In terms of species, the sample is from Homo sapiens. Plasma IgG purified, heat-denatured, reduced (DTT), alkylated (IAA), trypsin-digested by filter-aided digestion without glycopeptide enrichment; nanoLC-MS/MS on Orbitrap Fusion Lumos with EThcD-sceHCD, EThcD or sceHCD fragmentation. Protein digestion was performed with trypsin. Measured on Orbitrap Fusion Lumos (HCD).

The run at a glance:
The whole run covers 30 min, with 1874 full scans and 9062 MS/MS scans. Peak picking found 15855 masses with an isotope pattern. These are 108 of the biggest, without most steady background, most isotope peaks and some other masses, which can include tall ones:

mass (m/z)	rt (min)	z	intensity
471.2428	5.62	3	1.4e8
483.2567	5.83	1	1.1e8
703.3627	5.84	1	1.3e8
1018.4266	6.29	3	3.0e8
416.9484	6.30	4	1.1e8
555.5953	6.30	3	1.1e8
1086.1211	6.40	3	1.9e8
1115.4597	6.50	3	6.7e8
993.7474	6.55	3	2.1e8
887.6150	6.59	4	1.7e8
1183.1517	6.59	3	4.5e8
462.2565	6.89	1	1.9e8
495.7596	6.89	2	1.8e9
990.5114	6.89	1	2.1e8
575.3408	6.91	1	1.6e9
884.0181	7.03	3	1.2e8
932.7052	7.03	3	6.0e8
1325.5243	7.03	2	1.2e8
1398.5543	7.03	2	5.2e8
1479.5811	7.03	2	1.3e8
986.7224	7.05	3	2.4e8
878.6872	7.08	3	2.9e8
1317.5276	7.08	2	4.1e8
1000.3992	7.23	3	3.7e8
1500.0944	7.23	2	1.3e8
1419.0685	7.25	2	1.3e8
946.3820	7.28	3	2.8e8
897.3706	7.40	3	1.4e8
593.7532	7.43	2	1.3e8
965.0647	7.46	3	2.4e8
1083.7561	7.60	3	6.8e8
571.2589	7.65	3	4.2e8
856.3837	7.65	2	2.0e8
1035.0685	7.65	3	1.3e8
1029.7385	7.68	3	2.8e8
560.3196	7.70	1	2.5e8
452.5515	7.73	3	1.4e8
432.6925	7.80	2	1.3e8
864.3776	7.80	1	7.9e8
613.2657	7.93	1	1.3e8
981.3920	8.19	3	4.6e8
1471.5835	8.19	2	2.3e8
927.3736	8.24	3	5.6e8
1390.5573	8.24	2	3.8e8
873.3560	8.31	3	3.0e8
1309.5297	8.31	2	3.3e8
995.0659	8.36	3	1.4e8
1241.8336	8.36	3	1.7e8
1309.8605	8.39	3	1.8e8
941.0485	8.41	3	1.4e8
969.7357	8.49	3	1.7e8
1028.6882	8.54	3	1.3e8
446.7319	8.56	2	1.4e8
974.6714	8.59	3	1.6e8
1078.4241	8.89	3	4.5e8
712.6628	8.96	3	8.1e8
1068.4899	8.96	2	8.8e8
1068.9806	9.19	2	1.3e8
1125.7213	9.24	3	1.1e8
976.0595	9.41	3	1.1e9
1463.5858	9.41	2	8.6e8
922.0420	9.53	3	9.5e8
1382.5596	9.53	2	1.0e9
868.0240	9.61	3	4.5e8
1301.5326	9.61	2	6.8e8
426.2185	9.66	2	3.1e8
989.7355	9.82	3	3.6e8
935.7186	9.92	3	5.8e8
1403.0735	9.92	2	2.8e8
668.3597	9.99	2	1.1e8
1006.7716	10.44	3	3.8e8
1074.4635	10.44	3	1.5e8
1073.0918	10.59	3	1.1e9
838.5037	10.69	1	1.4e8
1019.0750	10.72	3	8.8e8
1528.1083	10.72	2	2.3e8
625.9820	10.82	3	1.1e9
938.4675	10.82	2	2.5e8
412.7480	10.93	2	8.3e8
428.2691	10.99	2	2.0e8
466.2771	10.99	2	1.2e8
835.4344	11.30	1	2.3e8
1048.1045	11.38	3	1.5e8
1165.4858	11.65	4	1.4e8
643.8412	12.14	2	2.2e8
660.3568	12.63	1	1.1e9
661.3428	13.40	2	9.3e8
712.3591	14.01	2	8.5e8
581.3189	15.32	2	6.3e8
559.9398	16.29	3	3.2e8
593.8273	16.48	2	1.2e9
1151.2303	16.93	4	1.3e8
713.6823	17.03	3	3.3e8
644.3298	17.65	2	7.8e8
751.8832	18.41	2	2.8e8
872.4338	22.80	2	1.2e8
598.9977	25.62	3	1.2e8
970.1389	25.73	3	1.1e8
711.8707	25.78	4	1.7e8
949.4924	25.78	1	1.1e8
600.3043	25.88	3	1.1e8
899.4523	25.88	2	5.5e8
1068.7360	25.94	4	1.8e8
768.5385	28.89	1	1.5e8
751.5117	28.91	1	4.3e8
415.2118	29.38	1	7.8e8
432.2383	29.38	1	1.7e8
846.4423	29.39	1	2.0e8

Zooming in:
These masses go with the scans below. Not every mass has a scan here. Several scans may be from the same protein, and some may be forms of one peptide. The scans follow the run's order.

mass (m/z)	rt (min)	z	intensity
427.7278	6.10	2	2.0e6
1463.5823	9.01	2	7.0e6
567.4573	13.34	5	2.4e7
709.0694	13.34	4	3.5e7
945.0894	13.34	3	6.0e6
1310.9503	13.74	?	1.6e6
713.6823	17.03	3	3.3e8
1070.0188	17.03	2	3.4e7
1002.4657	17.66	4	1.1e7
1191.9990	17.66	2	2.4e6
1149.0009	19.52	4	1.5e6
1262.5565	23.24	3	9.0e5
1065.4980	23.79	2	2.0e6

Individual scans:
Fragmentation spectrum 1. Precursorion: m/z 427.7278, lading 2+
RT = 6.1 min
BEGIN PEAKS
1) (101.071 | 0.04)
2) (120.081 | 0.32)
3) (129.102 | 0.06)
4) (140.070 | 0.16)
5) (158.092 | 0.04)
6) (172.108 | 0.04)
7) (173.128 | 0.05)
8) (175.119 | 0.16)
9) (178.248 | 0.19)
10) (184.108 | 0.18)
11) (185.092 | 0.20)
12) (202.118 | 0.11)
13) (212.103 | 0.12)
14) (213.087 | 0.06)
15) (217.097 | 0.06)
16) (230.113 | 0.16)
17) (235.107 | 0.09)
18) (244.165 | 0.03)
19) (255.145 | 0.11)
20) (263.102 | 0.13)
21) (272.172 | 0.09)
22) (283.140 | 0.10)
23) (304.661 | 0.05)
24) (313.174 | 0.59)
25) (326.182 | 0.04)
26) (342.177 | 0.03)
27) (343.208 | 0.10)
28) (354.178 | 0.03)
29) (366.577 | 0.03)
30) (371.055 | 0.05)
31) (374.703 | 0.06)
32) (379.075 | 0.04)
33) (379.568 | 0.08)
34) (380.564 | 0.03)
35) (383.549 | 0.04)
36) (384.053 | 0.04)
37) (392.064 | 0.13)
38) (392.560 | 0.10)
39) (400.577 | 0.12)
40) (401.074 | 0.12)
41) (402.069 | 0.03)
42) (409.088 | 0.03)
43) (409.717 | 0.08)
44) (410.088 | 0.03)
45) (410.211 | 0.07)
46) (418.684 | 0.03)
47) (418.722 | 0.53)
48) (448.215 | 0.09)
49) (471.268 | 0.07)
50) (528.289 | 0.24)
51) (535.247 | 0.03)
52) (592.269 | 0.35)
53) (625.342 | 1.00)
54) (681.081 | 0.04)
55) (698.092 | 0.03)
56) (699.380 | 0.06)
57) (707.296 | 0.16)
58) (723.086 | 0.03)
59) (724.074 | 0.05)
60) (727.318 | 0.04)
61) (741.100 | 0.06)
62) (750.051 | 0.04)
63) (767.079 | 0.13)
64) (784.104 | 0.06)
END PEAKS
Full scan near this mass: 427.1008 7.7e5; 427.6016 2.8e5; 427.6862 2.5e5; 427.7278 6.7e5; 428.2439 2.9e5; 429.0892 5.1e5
Suggested sequence: not identified

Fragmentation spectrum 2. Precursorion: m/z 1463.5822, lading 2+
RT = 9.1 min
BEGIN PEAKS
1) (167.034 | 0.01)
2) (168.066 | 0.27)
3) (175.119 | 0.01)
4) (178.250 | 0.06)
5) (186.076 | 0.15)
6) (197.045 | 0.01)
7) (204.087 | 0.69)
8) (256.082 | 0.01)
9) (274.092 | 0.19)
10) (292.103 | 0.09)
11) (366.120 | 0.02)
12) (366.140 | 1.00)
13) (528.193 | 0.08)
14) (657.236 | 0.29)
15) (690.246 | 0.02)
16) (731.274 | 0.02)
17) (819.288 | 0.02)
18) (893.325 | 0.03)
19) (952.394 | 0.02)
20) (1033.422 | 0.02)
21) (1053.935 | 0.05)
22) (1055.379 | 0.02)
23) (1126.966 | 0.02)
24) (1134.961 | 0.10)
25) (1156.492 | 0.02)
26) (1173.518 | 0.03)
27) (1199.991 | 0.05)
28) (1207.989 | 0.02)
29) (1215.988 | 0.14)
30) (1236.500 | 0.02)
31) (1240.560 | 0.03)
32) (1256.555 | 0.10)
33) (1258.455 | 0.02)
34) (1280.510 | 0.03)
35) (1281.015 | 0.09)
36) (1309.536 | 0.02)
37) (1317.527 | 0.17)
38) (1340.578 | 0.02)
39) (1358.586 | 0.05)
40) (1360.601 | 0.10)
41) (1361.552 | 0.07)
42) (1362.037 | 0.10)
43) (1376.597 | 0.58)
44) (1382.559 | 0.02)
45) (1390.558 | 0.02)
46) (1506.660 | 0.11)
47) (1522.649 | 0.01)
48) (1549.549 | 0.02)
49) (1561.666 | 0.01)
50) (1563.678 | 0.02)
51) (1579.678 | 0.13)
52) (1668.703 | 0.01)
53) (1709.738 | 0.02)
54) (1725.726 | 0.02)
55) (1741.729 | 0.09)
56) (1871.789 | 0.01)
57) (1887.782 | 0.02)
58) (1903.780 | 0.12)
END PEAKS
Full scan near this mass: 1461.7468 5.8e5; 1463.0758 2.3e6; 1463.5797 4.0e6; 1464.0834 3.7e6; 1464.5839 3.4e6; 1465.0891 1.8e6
Suggested sequence: no peptide assigned

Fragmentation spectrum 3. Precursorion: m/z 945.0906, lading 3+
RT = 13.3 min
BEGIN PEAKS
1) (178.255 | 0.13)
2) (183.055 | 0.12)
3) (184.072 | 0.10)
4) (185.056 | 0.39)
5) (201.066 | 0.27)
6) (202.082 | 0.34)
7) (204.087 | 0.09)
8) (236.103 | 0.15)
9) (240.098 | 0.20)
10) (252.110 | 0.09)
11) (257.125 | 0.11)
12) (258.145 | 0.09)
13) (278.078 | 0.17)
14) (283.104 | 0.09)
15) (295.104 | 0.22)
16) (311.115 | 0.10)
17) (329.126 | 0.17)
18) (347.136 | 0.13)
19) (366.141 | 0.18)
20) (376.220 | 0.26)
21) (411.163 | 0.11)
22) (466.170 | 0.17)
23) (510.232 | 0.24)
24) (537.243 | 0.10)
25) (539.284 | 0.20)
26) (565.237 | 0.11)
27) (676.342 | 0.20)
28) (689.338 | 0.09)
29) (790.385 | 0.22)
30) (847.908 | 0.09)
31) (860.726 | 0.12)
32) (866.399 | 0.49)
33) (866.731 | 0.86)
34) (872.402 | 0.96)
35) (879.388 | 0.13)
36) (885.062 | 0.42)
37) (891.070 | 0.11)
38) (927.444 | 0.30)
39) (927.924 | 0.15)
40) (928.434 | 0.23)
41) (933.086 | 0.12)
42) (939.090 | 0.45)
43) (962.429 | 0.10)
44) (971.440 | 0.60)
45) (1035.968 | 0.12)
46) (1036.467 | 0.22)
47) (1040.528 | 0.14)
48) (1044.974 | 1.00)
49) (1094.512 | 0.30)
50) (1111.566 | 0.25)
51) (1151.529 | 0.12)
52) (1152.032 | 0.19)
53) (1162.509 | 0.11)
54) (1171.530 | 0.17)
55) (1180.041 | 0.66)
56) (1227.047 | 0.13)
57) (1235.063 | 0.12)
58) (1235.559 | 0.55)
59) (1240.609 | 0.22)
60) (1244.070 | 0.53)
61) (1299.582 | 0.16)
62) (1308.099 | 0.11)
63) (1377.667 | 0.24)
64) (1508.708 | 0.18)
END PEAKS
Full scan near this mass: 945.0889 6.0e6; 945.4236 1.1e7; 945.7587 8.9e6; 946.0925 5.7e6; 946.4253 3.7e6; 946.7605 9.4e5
Suggested sequence: W[Dioxidation]QQGNVFSC[Carbamidomethyl]SVMHEALHNHYTQK
ID confidence: highly likely
Peaks accounted for: 252.110 -> internal-HN, 257.125 -> internal-QQ, 258.145 -> y2-NH3, 329.126 -> b2-H2O, 347.136 -> b2, 376.220 -> y3, 539.284 -> y4, 676.342 -> y5, 689.338 -> y11++, 790.385 -> y6, 847.908 -> y14++, 872.402 -> y22+++, 927.444 -> y7, 927.924 -> y15++, 939.090 -> p-H2O+++, 962.429 -> y16-H2O++, 971.440 -> y16++, 1035.968 -> y17-H2O++, 1036.467 -> y17-NH3++, 1040.528 -> y8, 1044.974 -> y17++, 1094.512 -> y18++, 1111.566 -> y9, 1151.529 -> y19++, 1152.032 -> y19++ isotope, 1171.530 -> y20-NH3++, 1180.041 -> y20++, 1235.063 -> y21-H2O++, 1235.559 -> y21-NH3++, 1240.609 -> y10, 1244.070 -> y21++, 1299.582 -> y22-NH3++, 1308.099 -> y22++, 1377.667 -> y11, 1508.708 -> y12

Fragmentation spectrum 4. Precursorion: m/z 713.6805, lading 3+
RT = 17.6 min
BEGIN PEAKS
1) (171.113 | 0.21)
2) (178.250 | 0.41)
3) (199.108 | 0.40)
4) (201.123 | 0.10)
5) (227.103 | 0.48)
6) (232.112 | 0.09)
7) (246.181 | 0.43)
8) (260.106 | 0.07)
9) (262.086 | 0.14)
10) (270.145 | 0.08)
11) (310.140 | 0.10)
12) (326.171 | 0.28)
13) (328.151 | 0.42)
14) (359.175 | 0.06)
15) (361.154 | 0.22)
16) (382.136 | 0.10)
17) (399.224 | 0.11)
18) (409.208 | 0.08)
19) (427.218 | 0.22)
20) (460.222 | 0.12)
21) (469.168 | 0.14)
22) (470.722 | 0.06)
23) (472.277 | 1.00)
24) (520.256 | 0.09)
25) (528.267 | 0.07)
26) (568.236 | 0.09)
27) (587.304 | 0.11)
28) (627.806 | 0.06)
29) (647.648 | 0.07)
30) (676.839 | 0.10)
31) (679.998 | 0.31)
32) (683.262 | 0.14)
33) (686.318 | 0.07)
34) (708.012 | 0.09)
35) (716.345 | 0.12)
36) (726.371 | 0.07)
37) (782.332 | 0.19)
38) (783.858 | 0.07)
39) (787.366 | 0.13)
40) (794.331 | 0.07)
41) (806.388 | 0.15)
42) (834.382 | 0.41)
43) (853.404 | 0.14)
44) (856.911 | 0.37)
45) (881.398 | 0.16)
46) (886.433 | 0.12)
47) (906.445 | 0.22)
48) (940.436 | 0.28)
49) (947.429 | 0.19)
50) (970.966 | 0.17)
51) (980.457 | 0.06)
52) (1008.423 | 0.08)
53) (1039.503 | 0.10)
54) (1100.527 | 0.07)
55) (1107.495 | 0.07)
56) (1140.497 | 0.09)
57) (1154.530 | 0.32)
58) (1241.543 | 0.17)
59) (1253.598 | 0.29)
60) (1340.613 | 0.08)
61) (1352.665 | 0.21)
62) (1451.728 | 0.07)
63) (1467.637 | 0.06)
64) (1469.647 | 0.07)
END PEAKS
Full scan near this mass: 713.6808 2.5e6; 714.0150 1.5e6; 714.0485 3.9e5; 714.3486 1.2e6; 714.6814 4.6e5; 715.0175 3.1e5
Suggested sequence: TPEVTC[Carbamidomethyl]VVVDVSHEDPEVK
ID confidence: almost certain
Peaks accounted for: 171.113 -> a2, 199.108 -> b2, 201.123 -> internal-VT, 227.103 -> internal-PE, 232.112 -> internal-C[Carbamidomethyl]V-CO, 246.181 -> y2, 260.106 -> internal-C[Carbamidomethyl]V, 262.086 -> internal-TC[Carbamidomethyl], 310.140 -> b3-H2O, 326.171 -> internal-PEV, 328.151 -> b3, 359.175 -> internal-C[Carbamidomethyl]VV, 361.154 -> internal-VTC[Carbamidomethyl], 382.136 -> internal-HED, 399.224 -> a4, 409.208 -> b4-H2O, 427.218 -> b4, 460.222 -> internal-VTC[Carbamidomethyl]V, 469.168 -> internal-SHED, 470.722 -> y8++, 472.277 -> y4, 520.256 -> y9++, 528.267 -> b5, 587.304 -> y5, 647.648 -> y17+++, 676.839 -> y12++, 679.998 -> y18+++, 686.318 -> internal-PEVTC[Carbamidomethyl]V, 716.345 -> y6, 726.371 -> y13++, 787.366 -> b7, 806.388 -> y14++, 834.382 -> b15++, 853.404 -> y7, 856.911 -> y15++, 886.433 -> b8, 906.445 -> y16++, 940.436 -> y8, 947.429 -> b17++, 970.966 -> y17++, 1039.503 -> y9, 1100.527 -> b10, 1154.530 -> y10, 1253.598 -> y11, 1352.665 -> y12, 1451.728 -> y13

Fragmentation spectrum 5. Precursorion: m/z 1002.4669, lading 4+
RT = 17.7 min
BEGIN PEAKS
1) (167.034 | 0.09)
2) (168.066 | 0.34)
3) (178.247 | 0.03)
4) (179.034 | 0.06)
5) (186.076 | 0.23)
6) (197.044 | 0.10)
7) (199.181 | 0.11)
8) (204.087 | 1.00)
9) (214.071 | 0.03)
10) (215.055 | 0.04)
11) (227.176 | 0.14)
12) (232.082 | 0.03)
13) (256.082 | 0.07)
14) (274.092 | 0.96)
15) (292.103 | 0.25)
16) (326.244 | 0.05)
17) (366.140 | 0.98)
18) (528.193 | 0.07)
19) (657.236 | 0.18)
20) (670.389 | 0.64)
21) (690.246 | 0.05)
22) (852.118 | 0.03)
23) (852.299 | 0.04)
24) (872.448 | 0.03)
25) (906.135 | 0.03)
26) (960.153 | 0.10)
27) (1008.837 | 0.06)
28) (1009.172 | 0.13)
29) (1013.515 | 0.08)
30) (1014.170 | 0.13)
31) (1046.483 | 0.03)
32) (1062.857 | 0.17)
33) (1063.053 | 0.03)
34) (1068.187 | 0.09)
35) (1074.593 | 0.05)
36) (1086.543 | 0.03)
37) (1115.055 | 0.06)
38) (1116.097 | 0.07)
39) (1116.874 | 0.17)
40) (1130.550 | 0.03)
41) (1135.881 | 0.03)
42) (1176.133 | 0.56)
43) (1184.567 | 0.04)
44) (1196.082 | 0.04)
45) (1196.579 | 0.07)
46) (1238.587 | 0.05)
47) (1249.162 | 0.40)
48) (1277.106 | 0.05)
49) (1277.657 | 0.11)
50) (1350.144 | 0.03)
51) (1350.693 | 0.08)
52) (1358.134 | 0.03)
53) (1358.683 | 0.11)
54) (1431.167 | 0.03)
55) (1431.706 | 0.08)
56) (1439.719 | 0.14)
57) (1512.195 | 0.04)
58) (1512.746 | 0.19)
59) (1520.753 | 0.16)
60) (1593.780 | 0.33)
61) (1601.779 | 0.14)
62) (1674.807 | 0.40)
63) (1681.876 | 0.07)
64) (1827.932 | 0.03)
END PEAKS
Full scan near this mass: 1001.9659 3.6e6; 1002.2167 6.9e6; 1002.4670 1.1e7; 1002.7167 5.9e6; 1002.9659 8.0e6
Suggested sequence: IIVPLNNREN[Glycan:HexNAc3Hex5Fuc1NeuAc1]ISDPTSPLR with an M+2 precursor
ID confidence: highly likely
Peaks accounted for: 168.066 -> ox HexNAc-2H2O, 186.076 -> ox HexNAc-H2O, 199.181 -> a2, 204.087 -> ox HexNAc, 227.176 -> b2, 274.092 -> ox NeuAc-H2O, 292.103 -> ox NeuAc, 326.244 -> b3, 366.140 -> ox HexHexNAc, 528.193 -> ox Hex2HexNAc, 657.236 -> ox HexHexNAcNeuAc, 670.389 -> y6, 852.118 -> Y2+++, 872.448 -> y8, 906.135 -> Y3+++, 960.153 -> Y4+++, 1014.170 -> Y5+++, 1074.593 -> Y0++, 1176.133 -> Y1++, 1249.162 -> Y1+Fuc++, 1277.657 -> Y2++, 1350.693 -> Y2+Fuc++, 1358.683 -> Y3++, 1439.719 -> Y4++, 1520.753 -> Y5++

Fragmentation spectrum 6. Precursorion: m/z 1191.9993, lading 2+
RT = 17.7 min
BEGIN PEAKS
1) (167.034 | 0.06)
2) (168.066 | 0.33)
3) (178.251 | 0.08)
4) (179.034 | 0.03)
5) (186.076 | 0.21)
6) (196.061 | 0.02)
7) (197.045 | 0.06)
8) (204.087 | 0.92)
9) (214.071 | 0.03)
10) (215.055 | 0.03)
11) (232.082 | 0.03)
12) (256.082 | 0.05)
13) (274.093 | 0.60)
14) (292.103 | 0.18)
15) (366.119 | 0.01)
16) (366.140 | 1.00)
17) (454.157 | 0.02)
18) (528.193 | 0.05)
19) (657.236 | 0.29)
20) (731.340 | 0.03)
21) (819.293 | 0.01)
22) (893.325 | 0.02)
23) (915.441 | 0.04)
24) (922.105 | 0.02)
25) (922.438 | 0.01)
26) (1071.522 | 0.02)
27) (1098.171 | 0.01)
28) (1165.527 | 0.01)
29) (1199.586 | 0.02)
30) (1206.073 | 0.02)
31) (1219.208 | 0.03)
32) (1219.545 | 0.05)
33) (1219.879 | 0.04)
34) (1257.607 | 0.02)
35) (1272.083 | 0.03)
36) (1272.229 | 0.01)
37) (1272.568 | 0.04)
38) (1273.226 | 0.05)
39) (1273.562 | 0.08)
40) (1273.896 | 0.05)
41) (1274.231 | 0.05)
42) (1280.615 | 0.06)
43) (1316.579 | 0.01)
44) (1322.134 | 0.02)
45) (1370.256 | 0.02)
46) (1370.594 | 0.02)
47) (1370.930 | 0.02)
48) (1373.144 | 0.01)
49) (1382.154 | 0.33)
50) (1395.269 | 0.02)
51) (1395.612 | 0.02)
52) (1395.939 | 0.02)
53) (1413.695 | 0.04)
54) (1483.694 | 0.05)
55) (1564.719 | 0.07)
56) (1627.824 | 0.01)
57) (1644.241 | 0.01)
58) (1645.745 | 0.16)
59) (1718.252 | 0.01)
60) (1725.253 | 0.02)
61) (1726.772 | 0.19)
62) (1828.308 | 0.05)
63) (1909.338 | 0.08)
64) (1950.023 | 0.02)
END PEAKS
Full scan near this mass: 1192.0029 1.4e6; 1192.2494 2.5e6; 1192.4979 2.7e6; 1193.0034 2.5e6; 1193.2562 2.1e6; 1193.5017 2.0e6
Suggested sequence: no reliable match

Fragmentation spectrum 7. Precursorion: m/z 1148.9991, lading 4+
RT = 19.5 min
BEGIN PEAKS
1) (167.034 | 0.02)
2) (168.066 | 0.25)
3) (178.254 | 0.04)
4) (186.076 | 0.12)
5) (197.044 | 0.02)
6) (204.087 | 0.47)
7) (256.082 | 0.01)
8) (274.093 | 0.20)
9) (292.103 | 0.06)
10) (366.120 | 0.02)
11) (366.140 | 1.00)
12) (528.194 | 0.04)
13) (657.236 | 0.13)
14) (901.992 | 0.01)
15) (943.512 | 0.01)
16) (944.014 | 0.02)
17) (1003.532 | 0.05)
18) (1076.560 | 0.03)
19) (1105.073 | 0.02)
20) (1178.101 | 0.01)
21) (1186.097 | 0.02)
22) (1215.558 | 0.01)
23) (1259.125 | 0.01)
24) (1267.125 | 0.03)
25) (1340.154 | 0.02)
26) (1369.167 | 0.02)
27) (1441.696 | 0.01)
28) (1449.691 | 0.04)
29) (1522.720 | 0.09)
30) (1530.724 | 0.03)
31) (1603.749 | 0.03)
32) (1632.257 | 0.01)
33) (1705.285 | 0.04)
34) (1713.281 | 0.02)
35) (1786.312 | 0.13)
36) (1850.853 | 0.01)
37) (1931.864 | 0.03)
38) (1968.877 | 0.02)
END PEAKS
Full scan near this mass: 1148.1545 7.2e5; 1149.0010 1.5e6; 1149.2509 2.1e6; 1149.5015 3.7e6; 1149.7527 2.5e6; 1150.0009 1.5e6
Suggested sequence: no reliable match

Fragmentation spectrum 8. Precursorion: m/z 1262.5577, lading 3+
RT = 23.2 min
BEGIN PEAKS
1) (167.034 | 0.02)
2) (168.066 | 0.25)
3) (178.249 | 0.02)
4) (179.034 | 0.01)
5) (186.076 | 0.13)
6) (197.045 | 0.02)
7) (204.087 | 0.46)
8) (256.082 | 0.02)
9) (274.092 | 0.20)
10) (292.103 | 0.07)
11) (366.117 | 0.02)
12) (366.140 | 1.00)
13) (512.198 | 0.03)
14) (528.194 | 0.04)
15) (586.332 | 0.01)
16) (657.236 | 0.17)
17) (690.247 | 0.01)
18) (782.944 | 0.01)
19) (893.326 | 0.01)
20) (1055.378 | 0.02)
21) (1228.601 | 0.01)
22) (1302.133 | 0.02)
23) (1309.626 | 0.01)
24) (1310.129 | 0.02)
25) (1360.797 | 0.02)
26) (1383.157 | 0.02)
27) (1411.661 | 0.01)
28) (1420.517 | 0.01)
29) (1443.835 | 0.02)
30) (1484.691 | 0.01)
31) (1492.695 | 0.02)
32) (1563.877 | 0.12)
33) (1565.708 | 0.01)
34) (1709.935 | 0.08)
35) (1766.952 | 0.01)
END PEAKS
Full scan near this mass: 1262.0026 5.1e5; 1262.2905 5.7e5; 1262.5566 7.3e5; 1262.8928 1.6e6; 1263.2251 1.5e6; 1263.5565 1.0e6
Suggested sequence: unidentified

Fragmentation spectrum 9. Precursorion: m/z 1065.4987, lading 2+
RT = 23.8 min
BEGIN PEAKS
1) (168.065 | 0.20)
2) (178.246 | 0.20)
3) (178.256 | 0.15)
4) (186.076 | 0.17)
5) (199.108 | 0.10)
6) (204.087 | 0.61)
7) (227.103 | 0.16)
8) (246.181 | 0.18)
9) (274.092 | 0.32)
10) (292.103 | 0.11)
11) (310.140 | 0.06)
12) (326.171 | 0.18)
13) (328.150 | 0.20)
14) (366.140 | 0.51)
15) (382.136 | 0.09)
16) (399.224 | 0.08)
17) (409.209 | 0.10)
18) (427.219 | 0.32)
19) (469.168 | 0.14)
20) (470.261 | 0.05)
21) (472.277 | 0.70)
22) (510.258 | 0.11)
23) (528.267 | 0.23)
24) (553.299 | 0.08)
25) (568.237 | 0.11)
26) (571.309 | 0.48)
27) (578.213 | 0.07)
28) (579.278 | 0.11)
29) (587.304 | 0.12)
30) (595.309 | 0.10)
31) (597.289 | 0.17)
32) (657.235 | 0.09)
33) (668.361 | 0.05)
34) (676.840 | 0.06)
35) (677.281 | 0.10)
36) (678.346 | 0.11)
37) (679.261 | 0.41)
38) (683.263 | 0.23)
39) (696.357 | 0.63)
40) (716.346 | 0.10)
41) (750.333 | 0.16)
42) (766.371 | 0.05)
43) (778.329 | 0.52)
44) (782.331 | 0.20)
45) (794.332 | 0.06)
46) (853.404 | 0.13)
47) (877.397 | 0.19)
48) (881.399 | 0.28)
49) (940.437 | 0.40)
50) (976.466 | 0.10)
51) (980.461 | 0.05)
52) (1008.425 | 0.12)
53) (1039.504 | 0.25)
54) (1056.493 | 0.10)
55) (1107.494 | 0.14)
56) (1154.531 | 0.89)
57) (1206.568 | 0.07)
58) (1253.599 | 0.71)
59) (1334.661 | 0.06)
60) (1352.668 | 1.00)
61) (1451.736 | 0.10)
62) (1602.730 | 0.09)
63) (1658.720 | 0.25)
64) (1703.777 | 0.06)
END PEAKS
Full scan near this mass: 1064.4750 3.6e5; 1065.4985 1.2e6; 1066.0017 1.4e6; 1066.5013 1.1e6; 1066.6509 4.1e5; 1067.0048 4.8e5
Against scan 4, the neutral mass is about 9.04 Da lighter. Recurring here: that scan's y7, y8, y9, y10, y11, y12, y12++ and y13. Shifted by that mass: scan 4's b7 to 778.329, b8 to 877.397.
Suggested sequence: TPEVTC[Trioxidation]VVVDVSHEDPEVK
ID confidence: highly likely
Peaks accounted for: 199.108 -> b2, 227.103 -> internal-PE, 246.181 -> y2, 310.140 -> b3-H2O, 326.171 -> internal-PEV, 328.150 -> b3, 382.136 -> internal-HED, 399.224 -> a4, 409.209 -> b4-H2O, 427.219 -> b4, 469.168 -> internal-SHED, 472.277 -> y4, 510.258 -> b5-H2O, 528.267 -> b5, 578.213 -> internal-PEVTC[Trioxidation], 587.304 -> y5, 676.840 -> y12++, 677.281 -> internal-PEVTC[Trioxidation]V, 679.261 -> b6, 716.346 -> y6, 750.333 -> a7, 778.329 -> b7, 853.404 -> y7, 877.397 -> b8, 940.437 -> y8, 976.466 -> b9, 1039.504 -> y9, 1056.493 -> p-H2O++, 1154.531 -> y10, 1253.599 -> y11, 1334.661 -> y12-H2O, 1352.668 -> y12, 1451.736 -> y13, 1602.730 -> y14, 1658.720 -> b15, 1703.777 -> y15

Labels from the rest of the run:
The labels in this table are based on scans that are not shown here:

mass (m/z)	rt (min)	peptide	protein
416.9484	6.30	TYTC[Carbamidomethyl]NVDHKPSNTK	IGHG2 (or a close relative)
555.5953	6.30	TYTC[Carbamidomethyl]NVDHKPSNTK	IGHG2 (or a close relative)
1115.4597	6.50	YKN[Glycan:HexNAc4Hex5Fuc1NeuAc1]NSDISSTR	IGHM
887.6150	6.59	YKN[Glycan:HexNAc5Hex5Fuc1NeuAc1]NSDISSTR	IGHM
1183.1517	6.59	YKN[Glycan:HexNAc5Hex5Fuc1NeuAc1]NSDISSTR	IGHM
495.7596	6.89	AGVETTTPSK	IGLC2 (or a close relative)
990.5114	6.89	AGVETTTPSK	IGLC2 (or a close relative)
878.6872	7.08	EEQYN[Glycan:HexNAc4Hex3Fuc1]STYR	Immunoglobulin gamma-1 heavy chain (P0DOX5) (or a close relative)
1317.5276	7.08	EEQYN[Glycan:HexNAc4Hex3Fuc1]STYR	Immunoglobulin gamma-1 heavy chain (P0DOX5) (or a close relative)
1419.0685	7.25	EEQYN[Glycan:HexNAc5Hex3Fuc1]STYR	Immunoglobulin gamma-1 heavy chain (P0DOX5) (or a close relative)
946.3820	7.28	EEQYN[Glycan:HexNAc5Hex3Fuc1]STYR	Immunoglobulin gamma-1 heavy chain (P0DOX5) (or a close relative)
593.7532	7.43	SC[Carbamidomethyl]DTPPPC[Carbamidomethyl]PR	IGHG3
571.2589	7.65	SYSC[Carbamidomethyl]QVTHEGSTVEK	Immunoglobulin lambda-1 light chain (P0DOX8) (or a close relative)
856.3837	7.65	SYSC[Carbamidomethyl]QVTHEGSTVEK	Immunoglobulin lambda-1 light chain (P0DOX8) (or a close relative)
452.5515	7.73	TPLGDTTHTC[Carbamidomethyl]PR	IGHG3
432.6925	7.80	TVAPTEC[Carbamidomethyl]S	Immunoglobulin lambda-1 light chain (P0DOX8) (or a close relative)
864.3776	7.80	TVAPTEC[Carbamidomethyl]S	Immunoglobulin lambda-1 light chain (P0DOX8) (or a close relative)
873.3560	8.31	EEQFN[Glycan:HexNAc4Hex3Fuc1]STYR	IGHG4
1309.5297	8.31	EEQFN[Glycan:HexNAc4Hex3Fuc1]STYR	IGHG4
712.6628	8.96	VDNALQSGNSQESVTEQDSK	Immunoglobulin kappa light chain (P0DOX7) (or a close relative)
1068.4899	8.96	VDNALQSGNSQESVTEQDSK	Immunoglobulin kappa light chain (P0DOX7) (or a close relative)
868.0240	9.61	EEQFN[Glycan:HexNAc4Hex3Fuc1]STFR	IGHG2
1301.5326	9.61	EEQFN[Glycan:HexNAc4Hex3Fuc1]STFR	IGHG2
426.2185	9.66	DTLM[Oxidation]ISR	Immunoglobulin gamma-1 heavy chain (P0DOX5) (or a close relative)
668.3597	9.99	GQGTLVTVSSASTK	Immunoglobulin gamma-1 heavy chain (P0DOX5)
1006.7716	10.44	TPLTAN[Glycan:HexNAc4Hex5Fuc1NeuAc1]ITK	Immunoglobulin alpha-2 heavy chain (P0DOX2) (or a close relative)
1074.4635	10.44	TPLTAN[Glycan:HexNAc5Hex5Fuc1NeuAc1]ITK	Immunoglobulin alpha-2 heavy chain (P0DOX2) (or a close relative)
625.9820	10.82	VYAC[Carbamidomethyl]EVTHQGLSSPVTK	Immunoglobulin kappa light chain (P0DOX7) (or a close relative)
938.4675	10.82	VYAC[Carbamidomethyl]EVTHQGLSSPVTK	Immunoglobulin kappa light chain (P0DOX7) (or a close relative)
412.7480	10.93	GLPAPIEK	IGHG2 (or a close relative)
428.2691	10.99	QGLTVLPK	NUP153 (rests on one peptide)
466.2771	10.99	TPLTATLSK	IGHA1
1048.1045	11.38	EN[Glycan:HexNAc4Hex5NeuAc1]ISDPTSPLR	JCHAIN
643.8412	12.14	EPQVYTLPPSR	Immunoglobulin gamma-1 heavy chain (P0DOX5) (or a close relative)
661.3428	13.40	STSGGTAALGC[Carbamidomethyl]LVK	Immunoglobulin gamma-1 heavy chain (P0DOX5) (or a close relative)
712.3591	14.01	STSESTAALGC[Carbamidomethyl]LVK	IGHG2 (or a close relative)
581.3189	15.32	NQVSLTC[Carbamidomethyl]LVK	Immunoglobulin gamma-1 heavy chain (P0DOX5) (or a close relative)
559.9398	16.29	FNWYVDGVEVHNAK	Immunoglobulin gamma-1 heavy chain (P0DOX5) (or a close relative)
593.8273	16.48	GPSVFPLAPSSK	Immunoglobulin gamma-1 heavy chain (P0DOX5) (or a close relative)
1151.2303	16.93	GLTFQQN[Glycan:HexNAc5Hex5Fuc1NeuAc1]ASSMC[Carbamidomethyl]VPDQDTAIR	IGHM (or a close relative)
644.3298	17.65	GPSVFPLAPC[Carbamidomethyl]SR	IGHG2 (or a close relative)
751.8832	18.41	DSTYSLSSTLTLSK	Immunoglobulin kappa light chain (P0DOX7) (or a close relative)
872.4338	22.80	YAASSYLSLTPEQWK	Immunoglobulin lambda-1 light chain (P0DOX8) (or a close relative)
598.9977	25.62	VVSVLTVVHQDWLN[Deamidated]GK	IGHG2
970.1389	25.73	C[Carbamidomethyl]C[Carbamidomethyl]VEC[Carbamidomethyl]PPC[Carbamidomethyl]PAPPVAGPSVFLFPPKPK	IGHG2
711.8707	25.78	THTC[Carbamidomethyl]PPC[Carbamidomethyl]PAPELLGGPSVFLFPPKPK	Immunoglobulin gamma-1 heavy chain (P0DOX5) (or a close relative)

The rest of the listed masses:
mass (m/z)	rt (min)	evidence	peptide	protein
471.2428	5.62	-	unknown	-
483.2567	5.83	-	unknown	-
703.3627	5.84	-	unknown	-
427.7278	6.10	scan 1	unknown	-
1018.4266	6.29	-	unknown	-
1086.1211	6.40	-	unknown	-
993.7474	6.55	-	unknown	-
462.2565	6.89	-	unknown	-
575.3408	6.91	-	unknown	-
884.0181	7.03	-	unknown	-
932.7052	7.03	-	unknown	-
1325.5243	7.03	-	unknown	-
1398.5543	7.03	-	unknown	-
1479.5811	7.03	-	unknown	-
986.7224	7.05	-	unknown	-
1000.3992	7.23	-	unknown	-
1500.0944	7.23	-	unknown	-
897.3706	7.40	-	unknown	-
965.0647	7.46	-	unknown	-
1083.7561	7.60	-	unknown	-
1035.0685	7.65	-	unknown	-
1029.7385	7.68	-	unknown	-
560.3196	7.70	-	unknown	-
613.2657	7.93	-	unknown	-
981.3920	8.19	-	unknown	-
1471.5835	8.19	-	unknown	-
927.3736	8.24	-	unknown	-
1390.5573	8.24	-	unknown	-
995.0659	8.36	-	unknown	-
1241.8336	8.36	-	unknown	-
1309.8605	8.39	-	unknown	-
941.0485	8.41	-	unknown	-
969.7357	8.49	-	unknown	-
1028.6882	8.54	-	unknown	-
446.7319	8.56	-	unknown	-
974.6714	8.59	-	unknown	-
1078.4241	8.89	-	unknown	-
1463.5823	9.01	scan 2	unknown	-
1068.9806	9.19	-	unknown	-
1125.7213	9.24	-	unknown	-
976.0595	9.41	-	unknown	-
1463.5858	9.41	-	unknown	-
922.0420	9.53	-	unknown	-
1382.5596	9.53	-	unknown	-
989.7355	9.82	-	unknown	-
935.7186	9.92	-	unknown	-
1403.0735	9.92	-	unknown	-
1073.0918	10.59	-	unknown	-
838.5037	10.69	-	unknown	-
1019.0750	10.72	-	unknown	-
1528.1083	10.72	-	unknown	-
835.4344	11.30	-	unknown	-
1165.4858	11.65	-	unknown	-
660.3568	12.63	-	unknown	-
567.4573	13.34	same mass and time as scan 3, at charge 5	W[Dioxidation]QQGNVFSC[Carbamidomethyl]SVMHEALHNHYTQK	Immunoglobulin gamma-1 heavy chain (P0DOX5) (or a close relative)
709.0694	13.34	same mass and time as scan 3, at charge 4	W[Dioxidation]QQGNVFSC[Carbamidomethyl]SVMHEALHNHYTQK	Immunoglobulin gamma-1 heavy chain (P0DOX5) (or a close relative)
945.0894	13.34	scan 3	W[Dioxidation]QQGNVFSC[Carbamidomethyl]SVMHEALHNHYTQK	Immunoglobulin gamma-1 heavy chain (P0DOX5) (or a close relative)
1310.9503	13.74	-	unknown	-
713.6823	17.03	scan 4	TPEVTC[Carbamidomethyl]VVVDVSHEDPEVK	Immunoglobulin gamma-1 heavy chain (P0DOX5) (or a close relative)
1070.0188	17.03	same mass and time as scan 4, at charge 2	TPEVTC[Carbamidomethyl]VVVDVSHEDPEVK	Immunoglobulin gamma-1 heavy chain (P0DOX5) (or a close relative)
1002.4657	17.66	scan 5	IIVPLNNREN[Glycan:HexNAc3Hex5Fuc1NeuAc1]ISDPTSPLR with an M+2 precursor	JCHAIN
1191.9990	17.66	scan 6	unknown	-
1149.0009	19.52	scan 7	unknown	-
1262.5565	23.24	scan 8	unknown	-
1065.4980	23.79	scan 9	TPEVTC[Trioxidation]VVVDVSHEDPEVK	Immunoglobulin gamma-1 heavy chain (P0DOX5) (or a close relative)
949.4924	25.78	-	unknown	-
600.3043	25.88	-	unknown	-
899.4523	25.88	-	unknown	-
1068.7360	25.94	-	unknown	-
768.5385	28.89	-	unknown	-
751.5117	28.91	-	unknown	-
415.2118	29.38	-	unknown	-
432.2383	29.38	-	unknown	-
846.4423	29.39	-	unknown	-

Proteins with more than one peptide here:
- Scans 3, 4 and 9: 2 peptides of Immunoglobulin gamma-1 heavy chain (P0DOX5). These scans cover residues 258-276 and 419-441 of its 449 residues. Each could also come from a close relative.